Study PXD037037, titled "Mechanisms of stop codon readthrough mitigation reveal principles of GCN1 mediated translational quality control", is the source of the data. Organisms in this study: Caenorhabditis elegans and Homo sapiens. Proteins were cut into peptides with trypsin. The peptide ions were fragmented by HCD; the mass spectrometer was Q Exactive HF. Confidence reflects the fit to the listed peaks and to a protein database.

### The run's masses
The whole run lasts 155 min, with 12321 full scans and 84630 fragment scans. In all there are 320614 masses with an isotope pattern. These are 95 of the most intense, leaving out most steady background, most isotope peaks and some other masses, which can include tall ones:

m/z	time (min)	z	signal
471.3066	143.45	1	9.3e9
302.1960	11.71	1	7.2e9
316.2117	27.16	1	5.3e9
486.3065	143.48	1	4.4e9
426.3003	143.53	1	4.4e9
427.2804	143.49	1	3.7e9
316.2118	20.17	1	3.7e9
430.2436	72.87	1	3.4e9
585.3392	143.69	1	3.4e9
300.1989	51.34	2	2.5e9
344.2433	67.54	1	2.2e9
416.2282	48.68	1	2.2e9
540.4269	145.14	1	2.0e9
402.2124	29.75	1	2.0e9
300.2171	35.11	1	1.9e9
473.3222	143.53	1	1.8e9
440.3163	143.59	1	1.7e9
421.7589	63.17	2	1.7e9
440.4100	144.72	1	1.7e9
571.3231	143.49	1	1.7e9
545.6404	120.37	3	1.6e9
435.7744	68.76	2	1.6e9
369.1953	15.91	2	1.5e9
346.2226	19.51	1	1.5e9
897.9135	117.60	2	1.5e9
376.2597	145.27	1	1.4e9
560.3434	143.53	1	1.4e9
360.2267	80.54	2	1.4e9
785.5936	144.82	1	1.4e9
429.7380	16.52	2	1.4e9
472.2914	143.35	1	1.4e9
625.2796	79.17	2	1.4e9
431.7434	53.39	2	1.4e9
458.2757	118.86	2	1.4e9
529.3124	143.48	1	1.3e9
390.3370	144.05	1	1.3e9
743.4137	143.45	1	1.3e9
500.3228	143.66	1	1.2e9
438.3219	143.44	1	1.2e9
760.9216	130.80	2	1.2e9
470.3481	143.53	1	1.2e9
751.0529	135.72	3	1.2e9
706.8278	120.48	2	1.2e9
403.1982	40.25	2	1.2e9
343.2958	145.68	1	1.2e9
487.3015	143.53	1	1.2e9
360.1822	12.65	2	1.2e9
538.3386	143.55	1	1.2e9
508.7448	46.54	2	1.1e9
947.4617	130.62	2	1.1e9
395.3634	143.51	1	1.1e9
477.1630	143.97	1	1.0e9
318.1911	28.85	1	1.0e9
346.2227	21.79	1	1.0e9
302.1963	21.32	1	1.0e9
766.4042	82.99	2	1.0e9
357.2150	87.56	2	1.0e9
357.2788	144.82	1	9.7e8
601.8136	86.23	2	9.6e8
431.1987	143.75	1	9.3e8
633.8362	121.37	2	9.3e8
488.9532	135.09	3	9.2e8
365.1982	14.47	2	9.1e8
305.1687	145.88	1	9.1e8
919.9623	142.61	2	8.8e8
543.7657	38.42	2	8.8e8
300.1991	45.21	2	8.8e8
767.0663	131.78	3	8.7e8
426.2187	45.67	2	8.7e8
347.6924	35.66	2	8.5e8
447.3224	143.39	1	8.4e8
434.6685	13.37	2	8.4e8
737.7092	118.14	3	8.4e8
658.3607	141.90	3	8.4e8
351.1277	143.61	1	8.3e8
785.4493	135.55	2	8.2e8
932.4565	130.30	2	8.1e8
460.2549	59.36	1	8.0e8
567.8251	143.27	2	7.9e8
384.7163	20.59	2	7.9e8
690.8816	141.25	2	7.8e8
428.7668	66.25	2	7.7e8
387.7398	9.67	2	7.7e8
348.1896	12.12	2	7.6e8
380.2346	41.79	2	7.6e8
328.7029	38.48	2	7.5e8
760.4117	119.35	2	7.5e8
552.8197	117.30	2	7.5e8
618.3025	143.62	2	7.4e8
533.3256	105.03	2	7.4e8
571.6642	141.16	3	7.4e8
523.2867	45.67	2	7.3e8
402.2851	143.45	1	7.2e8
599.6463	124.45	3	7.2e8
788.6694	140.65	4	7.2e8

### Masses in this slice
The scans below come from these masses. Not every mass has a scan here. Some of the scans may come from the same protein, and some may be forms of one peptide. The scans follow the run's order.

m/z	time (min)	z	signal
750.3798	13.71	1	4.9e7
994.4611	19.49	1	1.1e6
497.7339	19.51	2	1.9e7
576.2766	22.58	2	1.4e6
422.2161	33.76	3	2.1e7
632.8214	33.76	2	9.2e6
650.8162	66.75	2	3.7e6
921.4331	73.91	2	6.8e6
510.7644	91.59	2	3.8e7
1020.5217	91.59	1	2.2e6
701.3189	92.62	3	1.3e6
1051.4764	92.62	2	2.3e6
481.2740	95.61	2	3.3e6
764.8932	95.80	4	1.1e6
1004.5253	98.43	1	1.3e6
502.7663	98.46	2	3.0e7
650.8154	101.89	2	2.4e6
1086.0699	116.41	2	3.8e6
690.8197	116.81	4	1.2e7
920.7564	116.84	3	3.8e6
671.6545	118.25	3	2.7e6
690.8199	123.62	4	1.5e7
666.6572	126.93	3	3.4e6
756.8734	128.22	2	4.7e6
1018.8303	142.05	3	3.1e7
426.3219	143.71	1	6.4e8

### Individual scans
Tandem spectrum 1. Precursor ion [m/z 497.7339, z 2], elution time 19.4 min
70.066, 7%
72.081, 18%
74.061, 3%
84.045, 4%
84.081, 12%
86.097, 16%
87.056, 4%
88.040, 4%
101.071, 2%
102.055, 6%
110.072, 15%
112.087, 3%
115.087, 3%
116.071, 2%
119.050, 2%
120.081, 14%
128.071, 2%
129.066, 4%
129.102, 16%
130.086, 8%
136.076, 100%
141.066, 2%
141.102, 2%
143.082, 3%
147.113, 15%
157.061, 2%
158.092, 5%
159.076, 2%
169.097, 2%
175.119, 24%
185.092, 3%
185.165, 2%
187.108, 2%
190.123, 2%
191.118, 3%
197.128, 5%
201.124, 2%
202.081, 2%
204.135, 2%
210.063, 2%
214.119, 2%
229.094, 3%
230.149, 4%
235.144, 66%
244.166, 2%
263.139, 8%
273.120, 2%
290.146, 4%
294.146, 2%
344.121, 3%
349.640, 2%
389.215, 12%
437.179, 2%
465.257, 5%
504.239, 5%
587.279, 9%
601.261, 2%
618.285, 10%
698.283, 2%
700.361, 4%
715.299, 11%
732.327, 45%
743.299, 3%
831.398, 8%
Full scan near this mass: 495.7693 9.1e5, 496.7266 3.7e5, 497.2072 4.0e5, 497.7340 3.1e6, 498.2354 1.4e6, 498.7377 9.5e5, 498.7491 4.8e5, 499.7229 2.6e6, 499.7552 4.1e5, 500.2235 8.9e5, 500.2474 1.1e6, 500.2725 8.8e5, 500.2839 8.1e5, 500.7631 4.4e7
Identified fragments: Y immonium at 136.076, a2 at 235.144, y6 at 732.327, y1 at 175.119, V immonium at 72.081, y3 at 389.215, y6-NH3 at 715.299, y5 at 618.285, y7 at 831.398, b2 at 263.139, y1-NH3 at 158.092, y4 at 504.239, y2 at 290.146, D immonium at 88.040, N immonium at 87.056, int NN at 229.094, R-NH3 immonium at 112.087, int NND at 344.121, int VN at 214.119, y5-NH3 at 601.261, y2-NH3 at 273.120
Best match: YVNNDVDR
Confidence in the match: high, 99%
Protein: Reticulocalbin-3 (calu-1, G5EBH7)

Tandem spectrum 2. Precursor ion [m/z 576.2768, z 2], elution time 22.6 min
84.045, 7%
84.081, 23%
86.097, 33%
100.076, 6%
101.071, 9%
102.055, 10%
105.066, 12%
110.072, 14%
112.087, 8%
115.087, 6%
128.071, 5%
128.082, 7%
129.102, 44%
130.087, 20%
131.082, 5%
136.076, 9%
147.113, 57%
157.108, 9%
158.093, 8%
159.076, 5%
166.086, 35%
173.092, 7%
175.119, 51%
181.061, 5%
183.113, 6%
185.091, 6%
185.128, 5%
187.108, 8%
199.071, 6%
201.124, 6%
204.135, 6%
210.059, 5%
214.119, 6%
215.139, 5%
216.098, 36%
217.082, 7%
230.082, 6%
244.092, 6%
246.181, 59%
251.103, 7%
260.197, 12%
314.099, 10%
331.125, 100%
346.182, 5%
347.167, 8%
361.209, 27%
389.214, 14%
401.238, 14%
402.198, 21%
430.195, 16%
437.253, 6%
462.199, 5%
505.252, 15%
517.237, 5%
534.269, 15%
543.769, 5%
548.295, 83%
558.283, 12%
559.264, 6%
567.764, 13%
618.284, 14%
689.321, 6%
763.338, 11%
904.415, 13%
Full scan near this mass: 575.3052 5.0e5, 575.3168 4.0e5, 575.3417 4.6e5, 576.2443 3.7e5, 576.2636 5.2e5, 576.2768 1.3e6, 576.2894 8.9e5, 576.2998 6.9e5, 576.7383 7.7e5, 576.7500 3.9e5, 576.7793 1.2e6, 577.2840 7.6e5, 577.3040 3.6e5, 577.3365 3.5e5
Identified fragments: y1 at 175.119, b4 at 534.269, y3 at 389.214, y5 at 618.284, precursor-NH3++ at 567.764, b6 at 763.338, Y immonium at 136.076, y1-H2O at 157.108, R-NH3 immonium at 112.087, y1-NH3 at 158.093, b4-NH3 at 517.237
Best match: RYVN[+0.9840]NDVDR
Confidence in the match: very low, 30%
Protein: Reticulocalbin-3 (calu-1, G5EBH7), if the peptide is right

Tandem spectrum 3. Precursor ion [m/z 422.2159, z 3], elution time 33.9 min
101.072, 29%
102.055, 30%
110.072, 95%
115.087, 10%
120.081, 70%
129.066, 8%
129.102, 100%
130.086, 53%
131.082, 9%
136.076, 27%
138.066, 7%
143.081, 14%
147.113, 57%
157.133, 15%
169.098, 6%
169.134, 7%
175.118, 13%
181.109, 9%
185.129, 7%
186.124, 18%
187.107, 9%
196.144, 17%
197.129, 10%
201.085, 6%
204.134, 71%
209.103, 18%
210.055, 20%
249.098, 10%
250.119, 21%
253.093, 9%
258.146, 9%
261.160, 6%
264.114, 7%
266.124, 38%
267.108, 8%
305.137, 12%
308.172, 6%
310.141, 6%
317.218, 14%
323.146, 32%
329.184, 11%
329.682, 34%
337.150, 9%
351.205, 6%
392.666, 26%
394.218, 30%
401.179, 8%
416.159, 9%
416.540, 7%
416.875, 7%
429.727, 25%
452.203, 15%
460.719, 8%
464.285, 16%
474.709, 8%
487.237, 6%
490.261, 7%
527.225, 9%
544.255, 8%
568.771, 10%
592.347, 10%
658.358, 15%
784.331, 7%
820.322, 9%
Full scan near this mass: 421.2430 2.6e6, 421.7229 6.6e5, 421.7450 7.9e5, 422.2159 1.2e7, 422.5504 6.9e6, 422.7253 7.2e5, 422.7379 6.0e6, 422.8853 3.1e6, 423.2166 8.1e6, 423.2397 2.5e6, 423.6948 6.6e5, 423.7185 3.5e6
Identified fragments: y1-H2O at 129.102, H immonium at 110.072, y2 at 204.134, F immonium at 120.081, y1 at 147.113, y1-NH3 at 130.086, E immonium at 102.055, Q immonium at 101.072, Y immonium at 136.076, b6-NH3++ at 392.666, y7++ at 429.727, y2-H2O at 186.124, y4 at 464.285, y3 at 317.218, y9++ at 568.771, y5 at 592.347, int HE-H2O at 249.098, b5++ at 337.150, int YDH at 416.159, b4-NH3 at 527.225, int DH at 253.093, y2-NH3 at 187.107, b4 at 544.255, b6++ at 401.179, int HE at 267.108, b7++ at 474.709, b6-NH3 at 784.331, precursor-NH3+++ isotope at 416.875, b4-NH3++ at 264.114, precursor-NH3+++ at 416.540, y8++ at 487.237, int FL at 261.160
Best match: KYDHEQFLGK
Confidence in the match: high, 99%
Protein: Reticulocalbin-3 (calu-1, G5EBH7)

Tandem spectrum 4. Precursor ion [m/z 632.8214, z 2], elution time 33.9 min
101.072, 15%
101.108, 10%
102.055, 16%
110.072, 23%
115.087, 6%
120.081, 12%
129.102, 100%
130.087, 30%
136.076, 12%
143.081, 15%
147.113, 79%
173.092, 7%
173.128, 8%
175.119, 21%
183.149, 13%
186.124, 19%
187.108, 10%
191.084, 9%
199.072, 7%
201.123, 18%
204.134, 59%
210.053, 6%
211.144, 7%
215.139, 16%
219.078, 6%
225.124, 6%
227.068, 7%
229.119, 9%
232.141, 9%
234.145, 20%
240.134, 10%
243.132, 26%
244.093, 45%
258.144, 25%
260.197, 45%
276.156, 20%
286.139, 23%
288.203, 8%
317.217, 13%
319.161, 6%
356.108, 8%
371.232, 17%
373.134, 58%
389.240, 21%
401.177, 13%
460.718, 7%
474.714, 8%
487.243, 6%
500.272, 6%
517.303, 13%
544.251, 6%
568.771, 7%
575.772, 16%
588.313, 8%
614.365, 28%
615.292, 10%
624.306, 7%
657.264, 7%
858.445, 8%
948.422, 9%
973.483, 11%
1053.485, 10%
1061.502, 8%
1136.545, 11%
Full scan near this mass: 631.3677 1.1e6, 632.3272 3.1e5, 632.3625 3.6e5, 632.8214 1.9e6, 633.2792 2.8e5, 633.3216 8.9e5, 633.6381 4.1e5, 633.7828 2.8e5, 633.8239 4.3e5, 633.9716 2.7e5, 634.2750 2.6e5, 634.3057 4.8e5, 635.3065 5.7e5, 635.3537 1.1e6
The same neutral mass as scan 3, at another charge and at about the same time. Recurring here: scan 3's b4, b6++, b7++, y1, y2, y3, y8++ and y9++.
Identified fragments: y1-H2O at 129.102, y1 at 147.113, y2 at 204.134, y1-NH3 at 130.087, H immonium at 110.072, y2-H2O at 186.124, E immonium at 102.055, Q immonium at 101.072, b6++ at 401.177, y3 at 317.217, F immonium at 120.081, Y immonium at 136.076, y8 at 973.483, y9 at 1136.545, a1 at 101.108, y2-NH3 at 187.108, b7 at 948.422, b7++ at 474.714, b8 at 1061.502, y7 at 858.445, precursor-NH3++ at 624.306, y9++ at 568.771, b4 at 544.251, y8++ at 487.243
Best match: KYDHEQFLGK
Confidence in the match: high, 99%
Protein: Reticulocalbin-3 (calu-1, G5EBH7)

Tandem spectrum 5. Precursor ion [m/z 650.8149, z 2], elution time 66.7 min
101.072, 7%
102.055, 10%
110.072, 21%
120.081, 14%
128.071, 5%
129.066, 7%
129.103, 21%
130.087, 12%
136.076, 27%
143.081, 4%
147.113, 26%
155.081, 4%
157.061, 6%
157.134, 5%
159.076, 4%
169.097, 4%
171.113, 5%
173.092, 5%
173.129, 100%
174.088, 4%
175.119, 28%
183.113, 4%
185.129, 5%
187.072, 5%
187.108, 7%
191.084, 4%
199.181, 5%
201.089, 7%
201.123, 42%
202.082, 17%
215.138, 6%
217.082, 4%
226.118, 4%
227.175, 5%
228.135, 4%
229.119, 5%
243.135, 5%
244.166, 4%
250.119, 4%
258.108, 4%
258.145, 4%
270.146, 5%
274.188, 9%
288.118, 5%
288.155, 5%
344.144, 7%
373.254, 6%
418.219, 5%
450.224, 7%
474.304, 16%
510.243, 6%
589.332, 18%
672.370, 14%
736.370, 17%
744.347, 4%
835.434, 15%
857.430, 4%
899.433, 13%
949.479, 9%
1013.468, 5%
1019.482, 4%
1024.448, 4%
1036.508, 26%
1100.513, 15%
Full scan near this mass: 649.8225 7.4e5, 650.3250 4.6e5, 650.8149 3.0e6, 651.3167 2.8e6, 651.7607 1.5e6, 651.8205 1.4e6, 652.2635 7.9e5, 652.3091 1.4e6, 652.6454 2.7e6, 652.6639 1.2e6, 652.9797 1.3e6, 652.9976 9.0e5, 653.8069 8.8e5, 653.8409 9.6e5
Identified fragments: a2 at 173.129, b2 at 201.123, y1 at 175.119, Y immonium at 136.076, y9-CH4SO at 1036.508, y5 at 589.332, y6 at 736.370, int SN at 202.082, y4 at 474.304, y9 at 1100.513, y7-CH4SO at 835.434, y6-CH4SO at 672.370, y7 at 899.433, y8-CH4SO at 949.479, y2 at 274.188, y7++ at 450.224, y3 at 373.254, b3 at 288.155, y8 at 1013.468, y7-CH4SO++ at 418.219, b3-H2O at 270.146, int DT at 217.082, b2-H2O at 183.113, int SN-CO at 174.088
Best match: SLSNYM[+15.9949]DTVVR
Confidence in the match: high, 99%
Protein: Retinoid-inducible serine carboxypeptidase (CELE_Y32F6A.5, G5EDP0)

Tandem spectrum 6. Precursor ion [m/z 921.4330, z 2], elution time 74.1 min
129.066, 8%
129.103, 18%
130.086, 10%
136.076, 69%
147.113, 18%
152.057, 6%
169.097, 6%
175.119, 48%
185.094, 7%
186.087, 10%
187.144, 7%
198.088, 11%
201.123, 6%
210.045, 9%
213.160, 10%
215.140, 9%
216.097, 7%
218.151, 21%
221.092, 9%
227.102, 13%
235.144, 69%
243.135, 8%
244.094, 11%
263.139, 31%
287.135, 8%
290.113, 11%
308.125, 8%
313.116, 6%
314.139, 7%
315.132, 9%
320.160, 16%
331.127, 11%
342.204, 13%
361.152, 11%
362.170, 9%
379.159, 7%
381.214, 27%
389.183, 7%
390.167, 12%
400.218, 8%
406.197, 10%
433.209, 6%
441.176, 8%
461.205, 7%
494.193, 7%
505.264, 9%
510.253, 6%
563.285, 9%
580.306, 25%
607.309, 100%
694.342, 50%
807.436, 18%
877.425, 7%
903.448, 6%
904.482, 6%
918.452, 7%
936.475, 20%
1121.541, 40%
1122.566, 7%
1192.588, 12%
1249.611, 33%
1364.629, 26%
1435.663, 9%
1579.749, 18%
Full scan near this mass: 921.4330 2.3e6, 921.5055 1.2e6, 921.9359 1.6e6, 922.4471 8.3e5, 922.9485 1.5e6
Identified fragments: y5 at 607.309, Y immonium at 136.076, a2 at 235.144, y6 at 694.342, y10 at 1121.541, y12 at 1249.611, b2 at 263.139, y3 at 381.214, y13 at 1364.629, y2 at 218.151, y8 at 936.475, y1 at 147.113, y1-H2O at 129.103, y7 at 807.436, y16 at 1579.749, b3 at 320.160, int PE at 227.102, int PEY at 390.167, y11 at 1192.588, int GSAD at 331.127, int GSA-H2O at 198.088, int YGS-H2O at 290.113, int ADG at 244.094, int GQ at 186.087, y1-NH3 at 130.086, int EL-CO at 215.140, int YG at 221.092, int GQE at 315.132, y14 at 1435.663, int YGS at 308.125, int EL at 243.135, int GA at 129.066, int YGSA at 379.159, int SP at 185.094, y8-H2O at 918.452, int PEYA at 461.205, int GSA at 216.097, b4-H2O at 389.183, y4 at 510.253, y2-NH3 at 201.123
Best match: VYGSADGAGQELSPEYAK
Confidence in the match: high, 99%
Protein: Reticulocalbin-3 (calu-1, G5EBH7)

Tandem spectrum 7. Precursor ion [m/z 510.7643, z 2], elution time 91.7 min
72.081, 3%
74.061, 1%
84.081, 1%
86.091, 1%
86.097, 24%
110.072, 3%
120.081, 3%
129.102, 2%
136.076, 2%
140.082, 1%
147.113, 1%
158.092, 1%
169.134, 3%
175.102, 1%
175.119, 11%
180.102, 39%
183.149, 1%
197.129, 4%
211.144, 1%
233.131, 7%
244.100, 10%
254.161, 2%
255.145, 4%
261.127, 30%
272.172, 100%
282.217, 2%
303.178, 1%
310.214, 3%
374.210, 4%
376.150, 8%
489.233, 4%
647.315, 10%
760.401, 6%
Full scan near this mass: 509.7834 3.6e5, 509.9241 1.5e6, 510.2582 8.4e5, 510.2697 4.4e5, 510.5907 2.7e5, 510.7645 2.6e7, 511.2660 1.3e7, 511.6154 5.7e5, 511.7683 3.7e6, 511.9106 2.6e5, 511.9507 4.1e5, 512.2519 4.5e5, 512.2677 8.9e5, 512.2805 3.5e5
Identified fragments: y2 at 272.172, b2 at 261.127, L/I immonium at 86.097, y1 at 175.119, y5 at 647.315, int PYD at 376.150, a2 at 233.131, y6 at 760.401, b3 at 374.210, b2-CH4SO at 197.129, y2-NH3 at 255.145, int LPYD at 489.233, b3-CH4SO at 310.214, y2-H2O at 254.161, Y immonium at 136.076, int LP at 211.144, y1-NH3 at 158.092, int LP-CO at 183.149
Best match: IM[+15.9949]LPYDPR
Confidence in the match: high, 98%
Protein: Small ribosomal subunit protein uS3 (rps-3, P48152)

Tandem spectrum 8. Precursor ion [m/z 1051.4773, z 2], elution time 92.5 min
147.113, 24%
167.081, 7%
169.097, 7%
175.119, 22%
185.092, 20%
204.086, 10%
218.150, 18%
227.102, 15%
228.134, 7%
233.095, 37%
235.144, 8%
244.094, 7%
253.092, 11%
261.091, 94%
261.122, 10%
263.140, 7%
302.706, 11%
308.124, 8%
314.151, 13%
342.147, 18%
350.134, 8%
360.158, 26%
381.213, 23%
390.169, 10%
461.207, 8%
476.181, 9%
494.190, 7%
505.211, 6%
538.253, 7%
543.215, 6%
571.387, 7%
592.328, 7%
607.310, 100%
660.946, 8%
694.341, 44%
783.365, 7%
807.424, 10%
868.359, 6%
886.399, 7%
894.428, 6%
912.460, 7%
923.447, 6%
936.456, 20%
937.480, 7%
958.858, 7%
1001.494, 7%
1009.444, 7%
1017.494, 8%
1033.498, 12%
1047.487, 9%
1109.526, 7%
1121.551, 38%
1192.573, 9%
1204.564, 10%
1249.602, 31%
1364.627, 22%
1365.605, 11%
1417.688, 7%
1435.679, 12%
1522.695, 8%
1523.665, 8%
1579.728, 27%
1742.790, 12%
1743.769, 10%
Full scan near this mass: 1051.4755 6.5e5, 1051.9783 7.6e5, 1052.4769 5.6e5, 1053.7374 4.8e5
Compared with scan 6, the neutral mass is about 260.09 Da heavier. Shared peaks include scan 6's y7, y8, y10, y11, y12, y13, y14 and y16.
Identified fragments: y5 at 607.310, b2 at 261.091, y6 at 694.341, y10 at 1121.551, a2 at 233.095, y12 at 1249.602, y16 at 1579.728, b3 at 360.158, y1 at 147.113, y3 at 381.213, y13 at 1364.627, int SP at 185.092, y8 at 936.456, b3-H2O at 342.147, y2 at 218.150, int PE at 227.102, y14 at 1435.679, y17 at 1742.790, y7 at 807.424, y11 at 1192.573, y9-NH3 at 1047.487, int YGS at 308.124, y15 at 1522.695, int VY-CO at 235.144, int ADG at 244.094, int VY at 263.140, int SP-H2O at 167.081, b4-H2O at 505.211
Best match: EMVYGSADGAGQELSPEYAK
Confidence in the match: high, 99%
Protein: Reticulocalbin-3 (calu-1, G5EBH7)

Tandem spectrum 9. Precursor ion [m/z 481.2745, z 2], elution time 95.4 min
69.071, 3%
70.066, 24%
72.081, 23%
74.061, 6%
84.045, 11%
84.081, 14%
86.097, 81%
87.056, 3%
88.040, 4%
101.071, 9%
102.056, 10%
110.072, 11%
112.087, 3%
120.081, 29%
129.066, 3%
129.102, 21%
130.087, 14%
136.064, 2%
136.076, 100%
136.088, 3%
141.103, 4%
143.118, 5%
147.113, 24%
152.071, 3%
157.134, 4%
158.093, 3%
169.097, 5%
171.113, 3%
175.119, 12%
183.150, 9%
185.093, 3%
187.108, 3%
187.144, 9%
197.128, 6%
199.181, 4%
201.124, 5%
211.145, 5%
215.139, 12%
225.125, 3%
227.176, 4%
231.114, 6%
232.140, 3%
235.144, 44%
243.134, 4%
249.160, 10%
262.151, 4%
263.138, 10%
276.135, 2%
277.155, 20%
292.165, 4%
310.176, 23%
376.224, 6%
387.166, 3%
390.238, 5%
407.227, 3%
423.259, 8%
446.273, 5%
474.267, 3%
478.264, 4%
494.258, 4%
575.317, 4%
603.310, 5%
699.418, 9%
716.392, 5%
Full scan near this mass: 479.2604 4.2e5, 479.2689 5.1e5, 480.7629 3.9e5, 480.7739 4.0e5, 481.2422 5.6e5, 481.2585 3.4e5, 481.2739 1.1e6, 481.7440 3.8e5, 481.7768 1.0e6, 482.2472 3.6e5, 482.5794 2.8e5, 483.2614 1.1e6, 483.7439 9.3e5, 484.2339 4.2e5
Identified fragments: Y immonium at 136.076, L/I immonium at 86.097, a2 at 235.144, y1 at 147.113, V immonium at 72.081, y2 at 310.176, y1-H2O at 129.102, int YL at 277.155, y1-NH3 at 130.087, K-NH3 immonium at 84.081, int YL-CO at 249.160, b2 at 263.138, y3 at 423.259, int VYL at 376.224, int YLI at 390.238, int LI-CO at 199.181, y2-H2O at 292.165, int LI at 227.176
Best match: YVYLIYK
Confidence in the match: fairly high, 85%
Protein: Phosphatidylethanolamine-binding protein homolog F40A3.3 (F40A3.3, O16264)

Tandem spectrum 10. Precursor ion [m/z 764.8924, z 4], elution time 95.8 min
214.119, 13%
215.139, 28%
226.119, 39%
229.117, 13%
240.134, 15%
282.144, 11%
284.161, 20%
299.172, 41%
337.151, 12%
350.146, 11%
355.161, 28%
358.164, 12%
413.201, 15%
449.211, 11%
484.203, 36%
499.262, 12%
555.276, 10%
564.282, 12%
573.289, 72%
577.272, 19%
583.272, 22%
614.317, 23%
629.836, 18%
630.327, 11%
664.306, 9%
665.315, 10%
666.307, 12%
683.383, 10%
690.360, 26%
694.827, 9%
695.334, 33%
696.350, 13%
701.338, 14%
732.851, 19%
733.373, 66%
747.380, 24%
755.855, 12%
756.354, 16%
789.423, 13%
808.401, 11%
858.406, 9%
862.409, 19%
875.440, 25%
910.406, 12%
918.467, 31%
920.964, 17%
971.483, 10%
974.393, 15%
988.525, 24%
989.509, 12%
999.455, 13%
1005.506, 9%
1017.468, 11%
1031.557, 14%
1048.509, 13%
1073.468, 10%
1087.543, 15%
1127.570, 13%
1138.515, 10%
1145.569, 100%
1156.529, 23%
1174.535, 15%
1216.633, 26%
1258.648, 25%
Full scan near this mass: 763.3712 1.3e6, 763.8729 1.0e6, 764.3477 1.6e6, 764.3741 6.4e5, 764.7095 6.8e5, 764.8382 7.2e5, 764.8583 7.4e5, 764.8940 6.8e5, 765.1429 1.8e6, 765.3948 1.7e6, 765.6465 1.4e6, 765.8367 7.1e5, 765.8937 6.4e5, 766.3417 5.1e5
Identified fragments: y9 at 1145.569, y9++ at 573.289, y6 at 733.373, b3 at 299.172, int PQ at 226.119, int EPQE at 484.203, int EPQ at 355.161, y17+++ at 690.360, b11 at 1216.633, y10 at 1258.648, b8 at 875.440, b7 at 747.380, b9 at 988.525, y15+++ at 614.317, int PQEEV at 583.272, int PK[+58.0055] at 284.161, int PDHVQ at 577.272, y7 at 862.409, y10++ at 629.836, y15++ at 920.964, int PK[+58.0055]E at 413.201, int VE at 229.117, y8 at 1048.509, y9-H2O at 1127.570, y9-H2O++ at 564.282, y4 at 499.262, int EPQ-H2O at 337.151, int EEV at 358.164, int PDH at 350.146, b3-NH3 at 282.144, y13++ at 808.401, int PDHV at 449.211, b9-NH3 at 971.483, b8-NH3 at 858.406
Best match: NALPDHVQIVEPQEEVLPK[+58.0055]EPHSQHK
Confidence in the match: low, 40%
Protein: Small ribosomal subunit protein uS3 (rps-3, P48152), if the peptide is right

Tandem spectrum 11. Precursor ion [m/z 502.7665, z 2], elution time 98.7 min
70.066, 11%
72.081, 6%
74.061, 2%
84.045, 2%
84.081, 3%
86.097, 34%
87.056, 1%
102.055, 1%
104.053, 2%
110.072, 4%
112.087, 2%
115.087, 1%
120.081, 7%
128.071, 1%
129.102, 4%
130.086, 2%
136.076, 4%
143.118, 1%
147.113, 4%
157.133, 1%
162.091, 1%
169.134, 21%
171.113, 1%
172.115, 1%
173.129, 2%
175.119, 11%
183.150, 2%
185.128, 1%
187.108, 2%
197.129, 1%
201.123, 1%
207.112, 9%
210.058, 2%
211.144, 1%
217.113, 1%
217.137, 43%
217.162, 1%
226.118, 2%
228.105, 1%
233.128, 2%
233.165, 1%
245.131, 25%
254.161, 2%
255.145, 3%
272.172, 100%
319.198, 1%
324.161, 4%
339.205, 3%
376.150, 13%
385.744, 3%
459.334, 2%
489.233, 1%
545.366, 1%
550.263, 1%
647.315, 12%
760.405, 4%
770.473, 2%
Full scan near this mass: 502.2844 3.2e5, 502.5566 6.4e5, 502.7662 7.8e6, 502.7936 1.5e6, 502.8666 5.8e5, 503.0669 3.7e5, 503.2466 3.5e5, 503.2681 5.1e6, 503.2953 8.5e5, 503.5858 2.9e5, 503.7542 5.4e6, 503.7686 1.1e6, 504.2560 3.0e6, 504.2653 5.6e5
Compared with scan 7, this peptide measures about 16.00 Da lighter. Recurring here: that scan's y1, y2, y5 and y6. Shifted by that mass: that scan's b2 to 245.131.
Identified fragments: y2 at 272.172, a2 at 217.137, L/I immonium at 86.097, b2 at 245.131, int PYD at 376.150, y5 at 647.315, P immonium at 70.066, y1 at 175.119, Y immonium at 136.076, y6 at 760.405, y5++ at 324.161, y2-NH3 at 255.145, M immonium at 104.053, y2-H2O at 254.161, int LP-CO at 183.150, R-NH3 immonium at 112.087, int LPYD at 489.233, y4 at 550.263, int LP at 211.144
Best match: IMLPYDPR
Confidence in the match: fairly high, 95%
Protein: Small ribosomal subunit protein uS3 (rps-3, P48152)

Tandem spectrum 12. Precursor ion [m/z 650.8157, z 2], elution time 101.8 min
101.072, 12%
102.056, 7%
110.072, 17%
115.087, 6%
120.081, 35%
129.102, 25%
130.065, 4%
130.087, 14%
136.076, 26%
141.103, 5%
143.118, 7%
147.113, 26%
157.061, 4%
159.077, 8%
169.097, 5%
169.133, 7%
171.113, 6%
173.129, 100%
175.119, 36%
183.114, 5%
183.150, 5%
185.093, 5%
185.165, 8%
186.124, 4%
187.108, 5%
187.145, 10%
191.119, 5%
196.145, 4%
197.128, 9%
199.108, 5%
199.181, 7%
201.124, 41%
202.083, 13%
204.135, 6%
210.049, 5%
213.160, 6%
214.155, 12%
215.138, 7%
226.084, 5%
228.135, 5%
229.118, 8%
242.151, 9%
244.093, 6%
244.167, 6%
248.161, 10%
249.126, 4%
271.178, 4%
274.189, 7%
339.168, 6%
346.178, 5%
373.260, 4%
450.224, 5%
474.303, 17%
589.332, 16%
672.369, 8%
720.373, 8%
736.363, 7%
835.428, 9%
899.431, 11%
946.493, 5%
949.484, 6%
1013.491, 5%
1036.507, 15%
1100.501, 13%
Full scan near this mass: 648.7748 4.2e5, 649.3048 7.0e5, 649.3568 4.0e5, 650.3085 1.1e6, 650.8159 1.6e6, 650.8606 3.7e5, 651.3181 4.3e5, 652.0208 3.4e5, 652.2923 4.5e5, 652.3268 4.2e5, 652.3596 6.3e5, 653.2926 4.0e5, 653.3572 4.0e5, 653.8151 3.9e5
Same precursor as scan 5, but 35 min later. Recurring here: that scan's y3, y4, y5, y6, y7, y7++, y8 and y9.
Identified fragments: a2 at 173.129, b2 at 201.124, y1 at 175.119, Y immonium at 136.076, y4 at 474.303, y5 at 589.332, y9-CH4SO at 1036.507, int SN at 202.083, y9 at 1100.501, y7 at 899.431, y7-CH4SO at 835.428, y6-CH4SO at 672.369, y6 at 736.363, y2 at 274.189, b2-H2O at 183.114, y8 at 1013.491, y7++ at 450.224, y3 at 373.260
Best match: SLSNYM[+15.9949]DTVVR
Confidence in the match: high, 99%
Protein: Retinoid-inducible serine carboxypeptidase (CELE_Y32F6A.5, G5EDP0)

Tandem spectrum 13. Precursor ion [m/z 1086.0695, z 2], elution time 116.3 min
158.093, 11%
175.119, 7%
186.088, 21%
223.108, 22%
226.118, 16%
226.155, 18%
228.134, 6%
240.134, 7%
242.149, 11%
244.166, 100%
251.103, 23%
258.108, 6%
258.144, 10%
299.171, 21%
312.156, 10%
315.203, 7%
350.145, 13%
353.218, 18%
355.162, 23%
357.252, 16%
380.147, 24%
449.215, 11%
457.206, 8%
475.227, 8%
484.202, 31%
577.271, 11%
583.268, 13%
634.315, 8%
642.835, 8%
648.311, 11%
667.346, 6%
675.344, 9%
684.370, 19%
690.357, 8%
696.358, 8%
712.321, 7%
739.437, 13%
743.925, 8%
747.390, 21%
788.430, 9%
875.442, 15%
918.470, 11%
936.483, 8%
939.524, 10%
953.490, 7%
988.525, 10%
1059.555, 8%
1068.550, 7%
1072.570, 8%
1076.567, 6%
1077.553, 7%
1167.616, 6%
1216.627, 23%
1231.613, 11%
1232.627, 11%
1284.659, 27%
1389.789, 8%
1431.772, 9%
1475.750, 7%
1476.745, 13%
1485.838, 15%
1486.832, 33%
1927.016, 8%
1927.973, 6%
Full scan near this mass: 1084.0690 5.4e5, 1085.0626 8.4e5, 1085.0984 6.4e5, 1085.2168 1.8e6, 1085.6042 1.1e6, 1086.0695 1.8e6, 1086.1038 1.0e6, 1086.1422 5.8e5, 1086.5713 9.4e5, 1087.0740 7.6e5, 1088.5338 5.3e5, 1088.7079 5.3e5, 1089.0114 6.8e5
Identified fragments: no assignments
Best match: unknown

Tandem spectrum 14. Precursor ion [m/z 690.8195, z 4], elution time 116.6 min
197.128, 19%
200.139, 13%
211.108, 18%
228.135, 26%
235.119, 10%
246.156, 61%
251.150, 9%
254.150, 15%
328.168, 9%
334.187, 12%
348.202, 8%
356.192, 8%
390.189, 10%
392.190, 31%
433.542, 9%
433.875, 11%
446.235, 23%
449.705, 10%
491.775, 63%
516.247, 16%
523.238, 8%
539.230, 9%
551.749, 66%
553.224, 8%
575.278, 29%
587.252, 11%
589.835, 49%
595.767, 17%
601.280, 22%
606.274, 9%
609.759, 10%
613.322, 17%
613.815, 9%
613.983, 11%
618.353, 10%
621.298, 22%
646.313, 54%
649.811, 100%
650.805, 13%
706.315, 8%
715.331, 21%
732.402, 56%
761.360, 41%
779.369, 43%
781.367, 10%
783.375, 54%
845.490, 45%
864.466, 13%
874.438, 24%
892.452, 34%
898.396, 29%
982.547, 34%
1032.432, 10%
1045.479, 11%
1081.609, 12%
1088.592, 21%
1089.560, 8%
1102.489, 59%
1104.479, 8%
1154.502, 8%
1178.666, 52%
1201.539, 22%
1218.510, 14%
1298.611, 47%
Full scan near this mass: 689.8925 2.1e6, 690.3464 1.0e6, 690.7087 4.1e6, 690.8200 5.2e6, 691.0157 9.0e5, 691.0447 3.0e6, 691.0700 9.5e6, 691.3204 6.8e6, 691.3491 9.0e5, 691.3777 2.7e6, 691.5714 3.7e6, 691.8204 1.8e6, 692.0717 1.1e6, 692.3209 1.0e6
Identified fragments: y12++ at 649.811, y10++ at 551.749, y2 at 246.156, y10 at 1102.489, y6 at 646.313, y7 at 783.375, y12 at 1298.611, y7++ at 392.190, y5 at 575.278, y8 at 898.396, b2 at 228.135, y4 at 446.235, y11++ at 601.280, y13++ at 715.331, int PV at 197.128, b2-NH3 at 211.108, int PVGFD at 516.247, int PVG at 254.150, b9 at 1218.510, a2 at 200.139, y9 at 1045.479, y12+++ isotope at 433.875, b9++ at 609.759, y8++ at 449.705, b8 at 1032.432, y12+++ at 433.542, int MPV at 328.168, y9++ at 523.238, y13-H2O++ at 706.315, b3 at 356.192
Best match: LNQEEM[+15.9949]RDWIMPVGFDHAEAEAR
Confidence in the match: high, 99%
Protein: Reticulocalbin-3 (calu-1, G5EBH7)

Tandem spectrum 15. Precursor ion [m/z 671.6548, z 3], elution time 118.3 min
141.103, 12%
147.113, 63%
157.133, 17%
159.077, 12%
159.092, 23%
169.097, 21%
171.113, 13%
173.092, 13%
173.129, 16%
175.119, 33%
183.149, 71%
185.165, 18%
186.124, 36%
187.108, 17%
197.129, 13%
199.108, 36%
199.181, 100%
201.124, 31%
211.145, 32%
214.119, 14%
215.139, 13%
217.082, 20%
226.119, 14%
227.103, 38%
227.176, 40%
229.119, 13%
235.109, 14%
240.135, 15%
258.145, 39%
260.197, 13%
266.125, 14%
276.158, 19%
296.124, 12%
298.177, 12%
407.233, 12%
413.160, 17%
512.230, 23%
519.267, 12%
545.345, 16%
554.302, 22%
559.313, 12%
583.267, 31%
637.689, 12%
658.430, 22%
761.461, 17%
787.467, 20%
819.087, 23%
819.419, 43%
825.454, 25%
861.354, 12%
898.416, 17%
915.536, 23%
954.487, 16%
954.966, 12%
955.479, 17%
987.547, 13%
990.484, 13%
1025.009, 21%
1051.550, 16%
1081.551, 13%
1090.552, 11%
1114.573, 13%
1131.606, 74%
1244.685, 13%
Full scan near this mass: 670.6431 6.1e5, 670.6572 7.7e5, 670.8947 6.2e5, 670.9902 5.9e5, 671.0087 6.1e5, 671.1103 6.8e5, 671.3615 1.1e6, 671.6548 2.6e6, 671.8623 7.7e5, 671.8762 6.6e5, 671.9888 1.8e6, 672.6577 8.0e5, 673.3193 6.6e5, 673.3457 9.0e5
Identified fragments: y1 at 147.113, b6 at 583.267, y7 at 825.454, b5 at 512.230, y4 at 554.302, y7-CH4SO at 761.461, b4 at 413.160, y9 at 1051.550, b3 at 266.125, y2 at 260.197, y9-CH4SO at 987.547, b8 at 861.354, b6-CH4SO at 519.267, y3 at 407.233
Best match: AGHM[+15.9949]VAYDTPESAIFM[+15.9949]LK
Confidence in the match: high, 99%
Protein: Retinoid-inducible serine carboxypeptidase (CELE_Y32F6A.5, G5EDP0)

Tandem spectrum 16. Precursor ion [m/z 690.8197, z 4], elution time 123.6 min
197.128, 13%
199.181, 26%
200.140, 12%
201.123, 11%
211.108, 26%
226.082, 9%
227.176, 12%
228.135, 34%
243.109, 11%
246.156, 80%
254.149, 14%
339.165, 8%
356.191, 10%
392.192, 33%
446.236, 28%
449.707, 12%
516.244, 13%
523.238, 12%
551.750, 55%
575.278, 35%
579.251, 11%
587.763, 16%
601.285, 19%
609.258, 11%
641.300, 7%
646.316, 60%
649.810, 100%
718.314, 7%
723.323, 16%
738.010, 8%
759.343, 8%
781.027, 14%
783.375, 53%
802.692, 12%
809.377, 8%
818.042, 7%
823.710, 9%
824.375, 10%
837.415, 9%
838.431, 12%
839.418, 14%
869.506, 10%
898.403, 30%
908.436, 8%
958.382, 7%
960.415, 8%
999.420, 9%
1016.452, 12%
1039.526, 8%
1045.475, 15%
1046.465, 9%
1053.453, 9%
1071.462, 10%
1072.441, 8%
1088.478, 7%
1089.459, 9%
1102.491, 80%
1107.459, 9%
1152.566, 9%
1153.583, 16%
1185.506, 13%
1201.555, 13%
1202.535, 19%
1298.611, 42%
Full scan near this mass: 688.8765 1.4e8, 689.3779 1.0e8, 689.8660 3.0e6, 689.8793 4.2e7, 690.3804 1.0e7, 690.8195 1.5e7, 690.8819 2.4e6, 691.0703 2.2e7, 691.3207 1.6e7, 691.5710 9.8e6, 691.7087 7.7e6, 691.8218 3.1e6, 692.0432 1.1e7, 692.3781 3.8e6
The same precursor as scan 14, but 7 min later. A modification may sit on another residue here, which would move the fragments between the two sites. Recurring here: scan 14's y8++, y9, y9++, y10, y10++, y11++, y12 and y12++.
Identified fragments: y12++ at 649.810, y2 at 246.156, y10 at 1102.491, y6 at 646.316, y10++ at 551.750, y7 at 783.375, y12 at 1298.611, y5 at 575.278, b2 at 228.135, y7++ at 392.192, y8 at 898.403, y4 at 446.236, b2-NH3 at 211.108, b9 at 1202.535, y11++ at 601.285, y13++ at 723.323, y9 at 1045.475, int PVG at 254.149, y11 at 1201.555, int PV at 197.128, b9-NH3 at 1185.506, int PVGFD at 516.244, a2 at 200.140, b8 at 1016.452, y8++ at 449.707, y9++ at 523.238, int NQ at 243.109, b3 at 356.191, b8-NH3 at 999.420, y19+++ at 759.343, b3-NH3 at 339.165, y12-NH3++ at 641.300
Best match: LNQEEMRDWIM[+15.9949]PVGFDHAEAEAR
Confidence in the match: high, 99%
Protein: Reticulocalbin-3 (calu-1, G5EBH7)

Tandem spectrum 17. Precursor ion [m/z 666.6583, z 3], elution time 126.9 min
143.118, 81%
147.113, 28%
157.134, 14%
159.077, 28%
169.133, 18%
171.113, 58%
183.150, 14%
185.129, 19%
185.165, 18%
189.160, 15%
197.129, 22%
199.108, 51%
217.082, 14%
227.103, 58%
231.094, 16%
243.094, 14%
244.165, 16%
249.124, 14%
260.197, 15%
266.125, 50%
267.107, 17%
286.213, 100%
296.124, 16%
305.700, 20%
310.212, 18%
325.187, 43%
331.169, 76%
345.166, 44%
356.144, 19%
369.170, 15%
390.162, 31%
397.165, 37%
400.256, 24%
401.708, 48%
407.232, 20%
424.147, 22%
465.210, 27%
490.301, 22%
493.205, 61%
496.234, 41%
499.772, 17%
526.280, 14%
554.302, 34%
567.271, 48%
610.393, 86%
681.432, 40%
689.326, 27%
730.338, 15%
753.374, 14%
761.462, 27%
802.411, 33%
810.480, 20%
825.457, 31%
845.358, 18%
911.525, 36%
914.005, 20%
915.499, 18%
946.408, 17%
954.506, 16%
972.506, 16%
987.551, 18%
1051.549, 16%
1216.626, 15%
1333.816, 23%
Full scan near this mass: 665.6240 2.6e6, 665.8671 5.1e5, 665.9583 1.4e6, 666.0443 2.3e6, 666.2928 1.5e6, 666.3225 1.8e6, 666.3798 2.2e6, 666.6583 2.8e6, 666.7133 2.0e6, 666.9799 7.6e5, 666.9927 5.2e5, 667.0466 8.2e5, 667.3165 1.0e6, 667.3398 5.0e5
Identified fragments: b3 at 266.125, b6 at 567.271, b5 at 496.234, b4 at 397.165, y4 at 554.302, y7 at 825.457, y1 at 147.113, y4-CH4SO at 490.301, y3 at 407.232, y9-CH4SO at 987.551, b8 at 845.358, b9 at 946.408, y8 at 954.506, y9 at 1051.549, b7 at 730.338, y2 at 260.197, a4 at 369.170, y9++ at 526.280
Best match: AGHMVAYDTPESAIFM[+15.9949]LK as its M+1 isotope
Confidence in the match: high, 99%
Protein: Retinoid-inducible serine carboxypeptidase (CELE_Y32F6A.5, G5EDP0)

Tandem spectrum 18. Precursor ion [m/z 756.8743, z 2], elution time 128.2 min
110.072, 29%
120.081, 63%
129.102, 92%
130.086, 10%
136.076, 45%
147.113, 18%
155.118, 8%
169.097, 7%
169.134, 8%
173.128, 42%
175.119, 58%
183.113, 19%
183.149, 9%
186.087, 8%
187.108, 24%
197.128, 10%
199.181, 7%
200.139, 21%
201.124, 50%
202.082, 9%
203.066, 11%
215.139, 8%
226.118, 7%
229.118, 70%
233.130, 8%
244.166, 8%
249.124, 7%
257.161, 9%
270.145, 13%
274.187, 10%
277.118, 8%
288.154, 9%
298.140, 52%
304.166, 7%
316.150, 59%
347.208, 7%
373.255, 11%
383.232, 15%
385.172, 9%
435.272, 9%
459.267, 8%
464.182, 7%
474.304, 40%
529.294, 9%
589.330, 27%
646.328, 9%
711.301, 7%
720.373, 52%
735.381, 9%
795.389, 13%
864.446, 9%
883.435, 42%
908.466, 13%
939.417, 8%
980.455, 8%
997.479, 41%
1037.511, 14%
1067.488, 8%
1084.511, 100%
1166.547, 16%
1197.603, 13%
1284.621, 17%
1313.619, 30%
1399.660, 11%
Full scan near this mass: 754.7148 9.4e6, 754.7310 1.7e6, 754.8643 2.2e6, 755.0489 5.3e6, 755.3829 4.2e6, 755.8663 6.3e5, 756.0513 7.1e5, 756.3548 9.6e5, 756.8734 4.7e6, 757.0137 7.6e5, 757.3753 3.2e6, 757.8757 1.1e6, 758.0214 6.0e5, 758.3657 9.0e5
Relative to scan 12, this peptide measures about 212.12 Da heavier. The peaks in common include that scan's y1, y2, y3, y4 and y5.
Identified fragments: y9 at 1084.511, b2 at 229.118, b3 at 316.150, y1 at 175.119, b3-H2O at 298.140, y6 at 720.373, a2 at 201.124, Y immonium at 136.076, y7 at 883.435, y8 at 997.479, y4 at 474.304, y5 at 589.330, y11 at 1284.621, y10 at 1197.603, y12 at 1399.660, int DS at 203.066, y3 at 373.255, y2 at 274.187, a3 at 288.154, int SN at 202.082, y2-NH3 at 257.161, y9-NH3 at 1067.488, y8-NH3 at 980.455
Best match: LDSLSNYMDTVVR
Confidence in the match: high, 99%
Protein: Retinoid-inducible serine carboxypeptidase (CELE_Y32F6A.5, G5EDP0)

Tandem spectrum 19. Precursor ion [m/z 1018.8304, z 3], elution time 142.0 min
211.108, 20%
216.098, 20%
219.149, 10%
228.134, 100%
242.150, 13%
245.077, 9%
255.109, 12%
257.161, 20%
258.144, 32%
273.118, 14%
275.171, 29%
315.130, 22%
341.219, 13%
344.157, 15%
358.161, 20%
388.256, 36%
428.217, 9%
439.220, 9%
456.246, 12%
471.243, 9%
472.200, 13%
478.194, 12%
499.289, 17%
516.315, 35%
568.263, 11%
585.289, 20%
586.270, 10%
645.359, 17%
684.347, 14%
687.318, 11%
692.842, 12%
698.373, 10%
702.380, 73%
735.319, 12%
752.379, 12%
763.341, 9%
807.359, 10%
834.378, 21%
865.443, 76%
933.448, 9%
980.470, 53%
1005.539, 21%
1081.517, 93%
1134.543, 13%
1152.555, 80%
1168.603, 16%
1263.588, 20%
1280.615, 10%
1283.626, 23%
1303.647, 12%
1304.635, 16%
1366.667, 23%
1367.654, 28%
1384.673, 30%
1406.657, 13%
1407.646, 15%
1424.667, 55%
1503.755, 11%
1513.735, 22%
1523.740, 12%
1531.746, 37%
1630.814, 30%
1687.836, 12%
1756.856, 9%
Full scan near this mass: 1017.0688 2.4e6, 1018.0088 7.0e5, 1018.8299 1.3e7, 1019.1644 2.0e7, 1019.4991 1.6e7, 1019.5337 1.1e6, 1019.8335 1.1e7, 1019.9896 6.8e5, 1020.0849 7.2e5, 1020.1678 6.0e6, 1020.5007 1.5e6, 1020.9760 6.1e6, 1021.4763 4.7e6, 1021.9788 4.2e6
Identified fragments: b2 at 228.134, y9 at 1081.517, y10 at 1152.555, y7 at 865.443, y6 at 702.380, y13 at 1424.667, y8 at 980.470, b13 at 1531.746, y3 at 388.256, y4 at 516.315, y2-NH3 at 258.144, b14 at 1630.814, b12 at 1384.673, y2 at 275.171, y12 at 1367.654, b11 at 1283.626, b12-H2O at 1366.667, int GEQ at 315.130, b13-H2O at 1513.735, b9 at 1005.539, b5 at 585.289, y2-H2O at 257.161, b2-NH3 at 211.108, int LDE at 358.161, y11-NH3 at 1263.588, int SQ at 216.098, y4-NH3 at 499.289, y5 at 645.359, b10 at 1168.603, int GSQA at 344.157, y13-NH3 at 1407.646, int GSQ at 273.118, y13-H2O at 1406.657, y10-H2O at 1134.543, int QL at 242.150, b3 at 341.219, int GSQ-H2O at 255.109, b15 at 1687.836, b4 at 456.246, int YGEQ at 478.194, b12++ at 692.842, y14 at 1523.740, a13 at 1503.755, b5-NH3 at 568.263, y11 at 1280.615, b6 at 698.373, b16-H2O at 1756.856, int LDEI at 471.243, b4-NH3 at 439.220, int GEQL at 428.217, int DE at 245.077
Best match: LNLDEIVAHYDTFVGSQATDYGEQLQK
Confidence in the match: high, 99%
Protein: Reticulocalbin-3 (calu-1, G5EBH7)

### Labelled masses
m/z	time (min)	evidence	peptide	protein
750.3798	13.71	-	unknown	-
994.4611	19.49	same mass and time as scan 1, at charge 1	YVNNDVDR	calu-1
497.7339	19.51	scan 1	YVNNDVDR	calu-1
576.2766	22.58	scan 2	RYVN[+0.9840]NDVDR (only a guess)	calu-1, if the peptide is right
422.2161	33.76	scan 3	KYDHEQFLGK	calu-1
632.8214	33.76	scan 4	KYDHEQFLGK	calu-1
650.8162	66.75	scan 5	SLSNYM[+15.9949]DTVVR	Retinoid-inducible serine carboxypeptidase (G5EDP0)
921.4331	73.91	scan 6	VYGSADGAGQELSPEYAK	calu-1
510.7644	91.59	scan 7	IM[+15.9949]LPYDPR	rps-3
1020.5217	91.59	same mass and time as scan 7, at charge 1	IM[+15.9949]LPYDPR	rps-3
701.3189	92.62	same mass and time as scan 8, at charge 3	EMVYGSADGAGQELSPEYAK	calu-1
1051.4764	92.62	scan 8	EMVYGSADGAGQELSPEYAK	calu-1
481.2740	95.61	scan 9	YVYLIYK	F40A3.3
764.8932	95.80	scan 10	NALPDHVQIVEPQEEVLPK[+58.0055]EPHSQHK (only a guess)	rps-3, if the peptide is right
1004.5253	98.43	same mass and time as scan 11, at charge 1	IMLPYDPR	rps-3
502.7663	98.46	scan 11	IMLPYDPR	rps-3
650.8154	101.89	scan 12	SLSNYM[+15.9949]DTVVR	Retinoid-inducible serine carboxypeptidase (G5EDP0)
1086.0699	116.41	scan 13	unknown	-
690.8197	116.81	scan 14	LNQEEM[+15.9949]RDWIMPVGFDHAEAEAR	calu-1
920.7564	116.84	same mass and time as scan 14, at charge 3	LNQEEM[+15.9949]RDWIMPVGFDHAEAEAR	calu-1
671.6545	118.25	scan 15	AGHM[+15.9949]VAYDTPESAIFM[+15.9949]LK	Retinoid-inducible serine carboxypeptidase (G5EDP0)
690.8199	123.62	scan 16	LNQEEMRDWIM[+15.9949]PVGFDHAEAEAR	calu-1
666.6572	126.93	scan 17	AGHMVAYDTPESAIFM[+15.9949]LK as its M+1 isotope	Retinoid-inducible serine carboxypeptidase (G5EDP0)
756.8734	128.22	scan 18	LDSLSNYMDTVVR	Retinoid-inducible serine carboxypeptidase (G5EDP0)
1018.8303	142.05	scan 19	LNLDEIVAHYDTFVGSQATDYGEQLQK	calu-1
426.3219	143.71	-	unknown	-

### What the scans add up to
- Scans 1, 3, 4, 6, 8, 14, 16 and 19: 6 peptides of Reticulocalbin-3 (calu-1, G5EBH7). These scans cover residues 38-47, 96-103, 125-144, 246-268 and 282-308 of its 314 residues. Scan 2 may belong here too.
- Scans 5, 12, 15, 17 and 18: 3 peptides of Retinoid-inducible serine carboxypeptidase (CELE_Y32F6A.5, G5EDP0). These scans cover residues 299-311 and 420-437 of its 445 residues.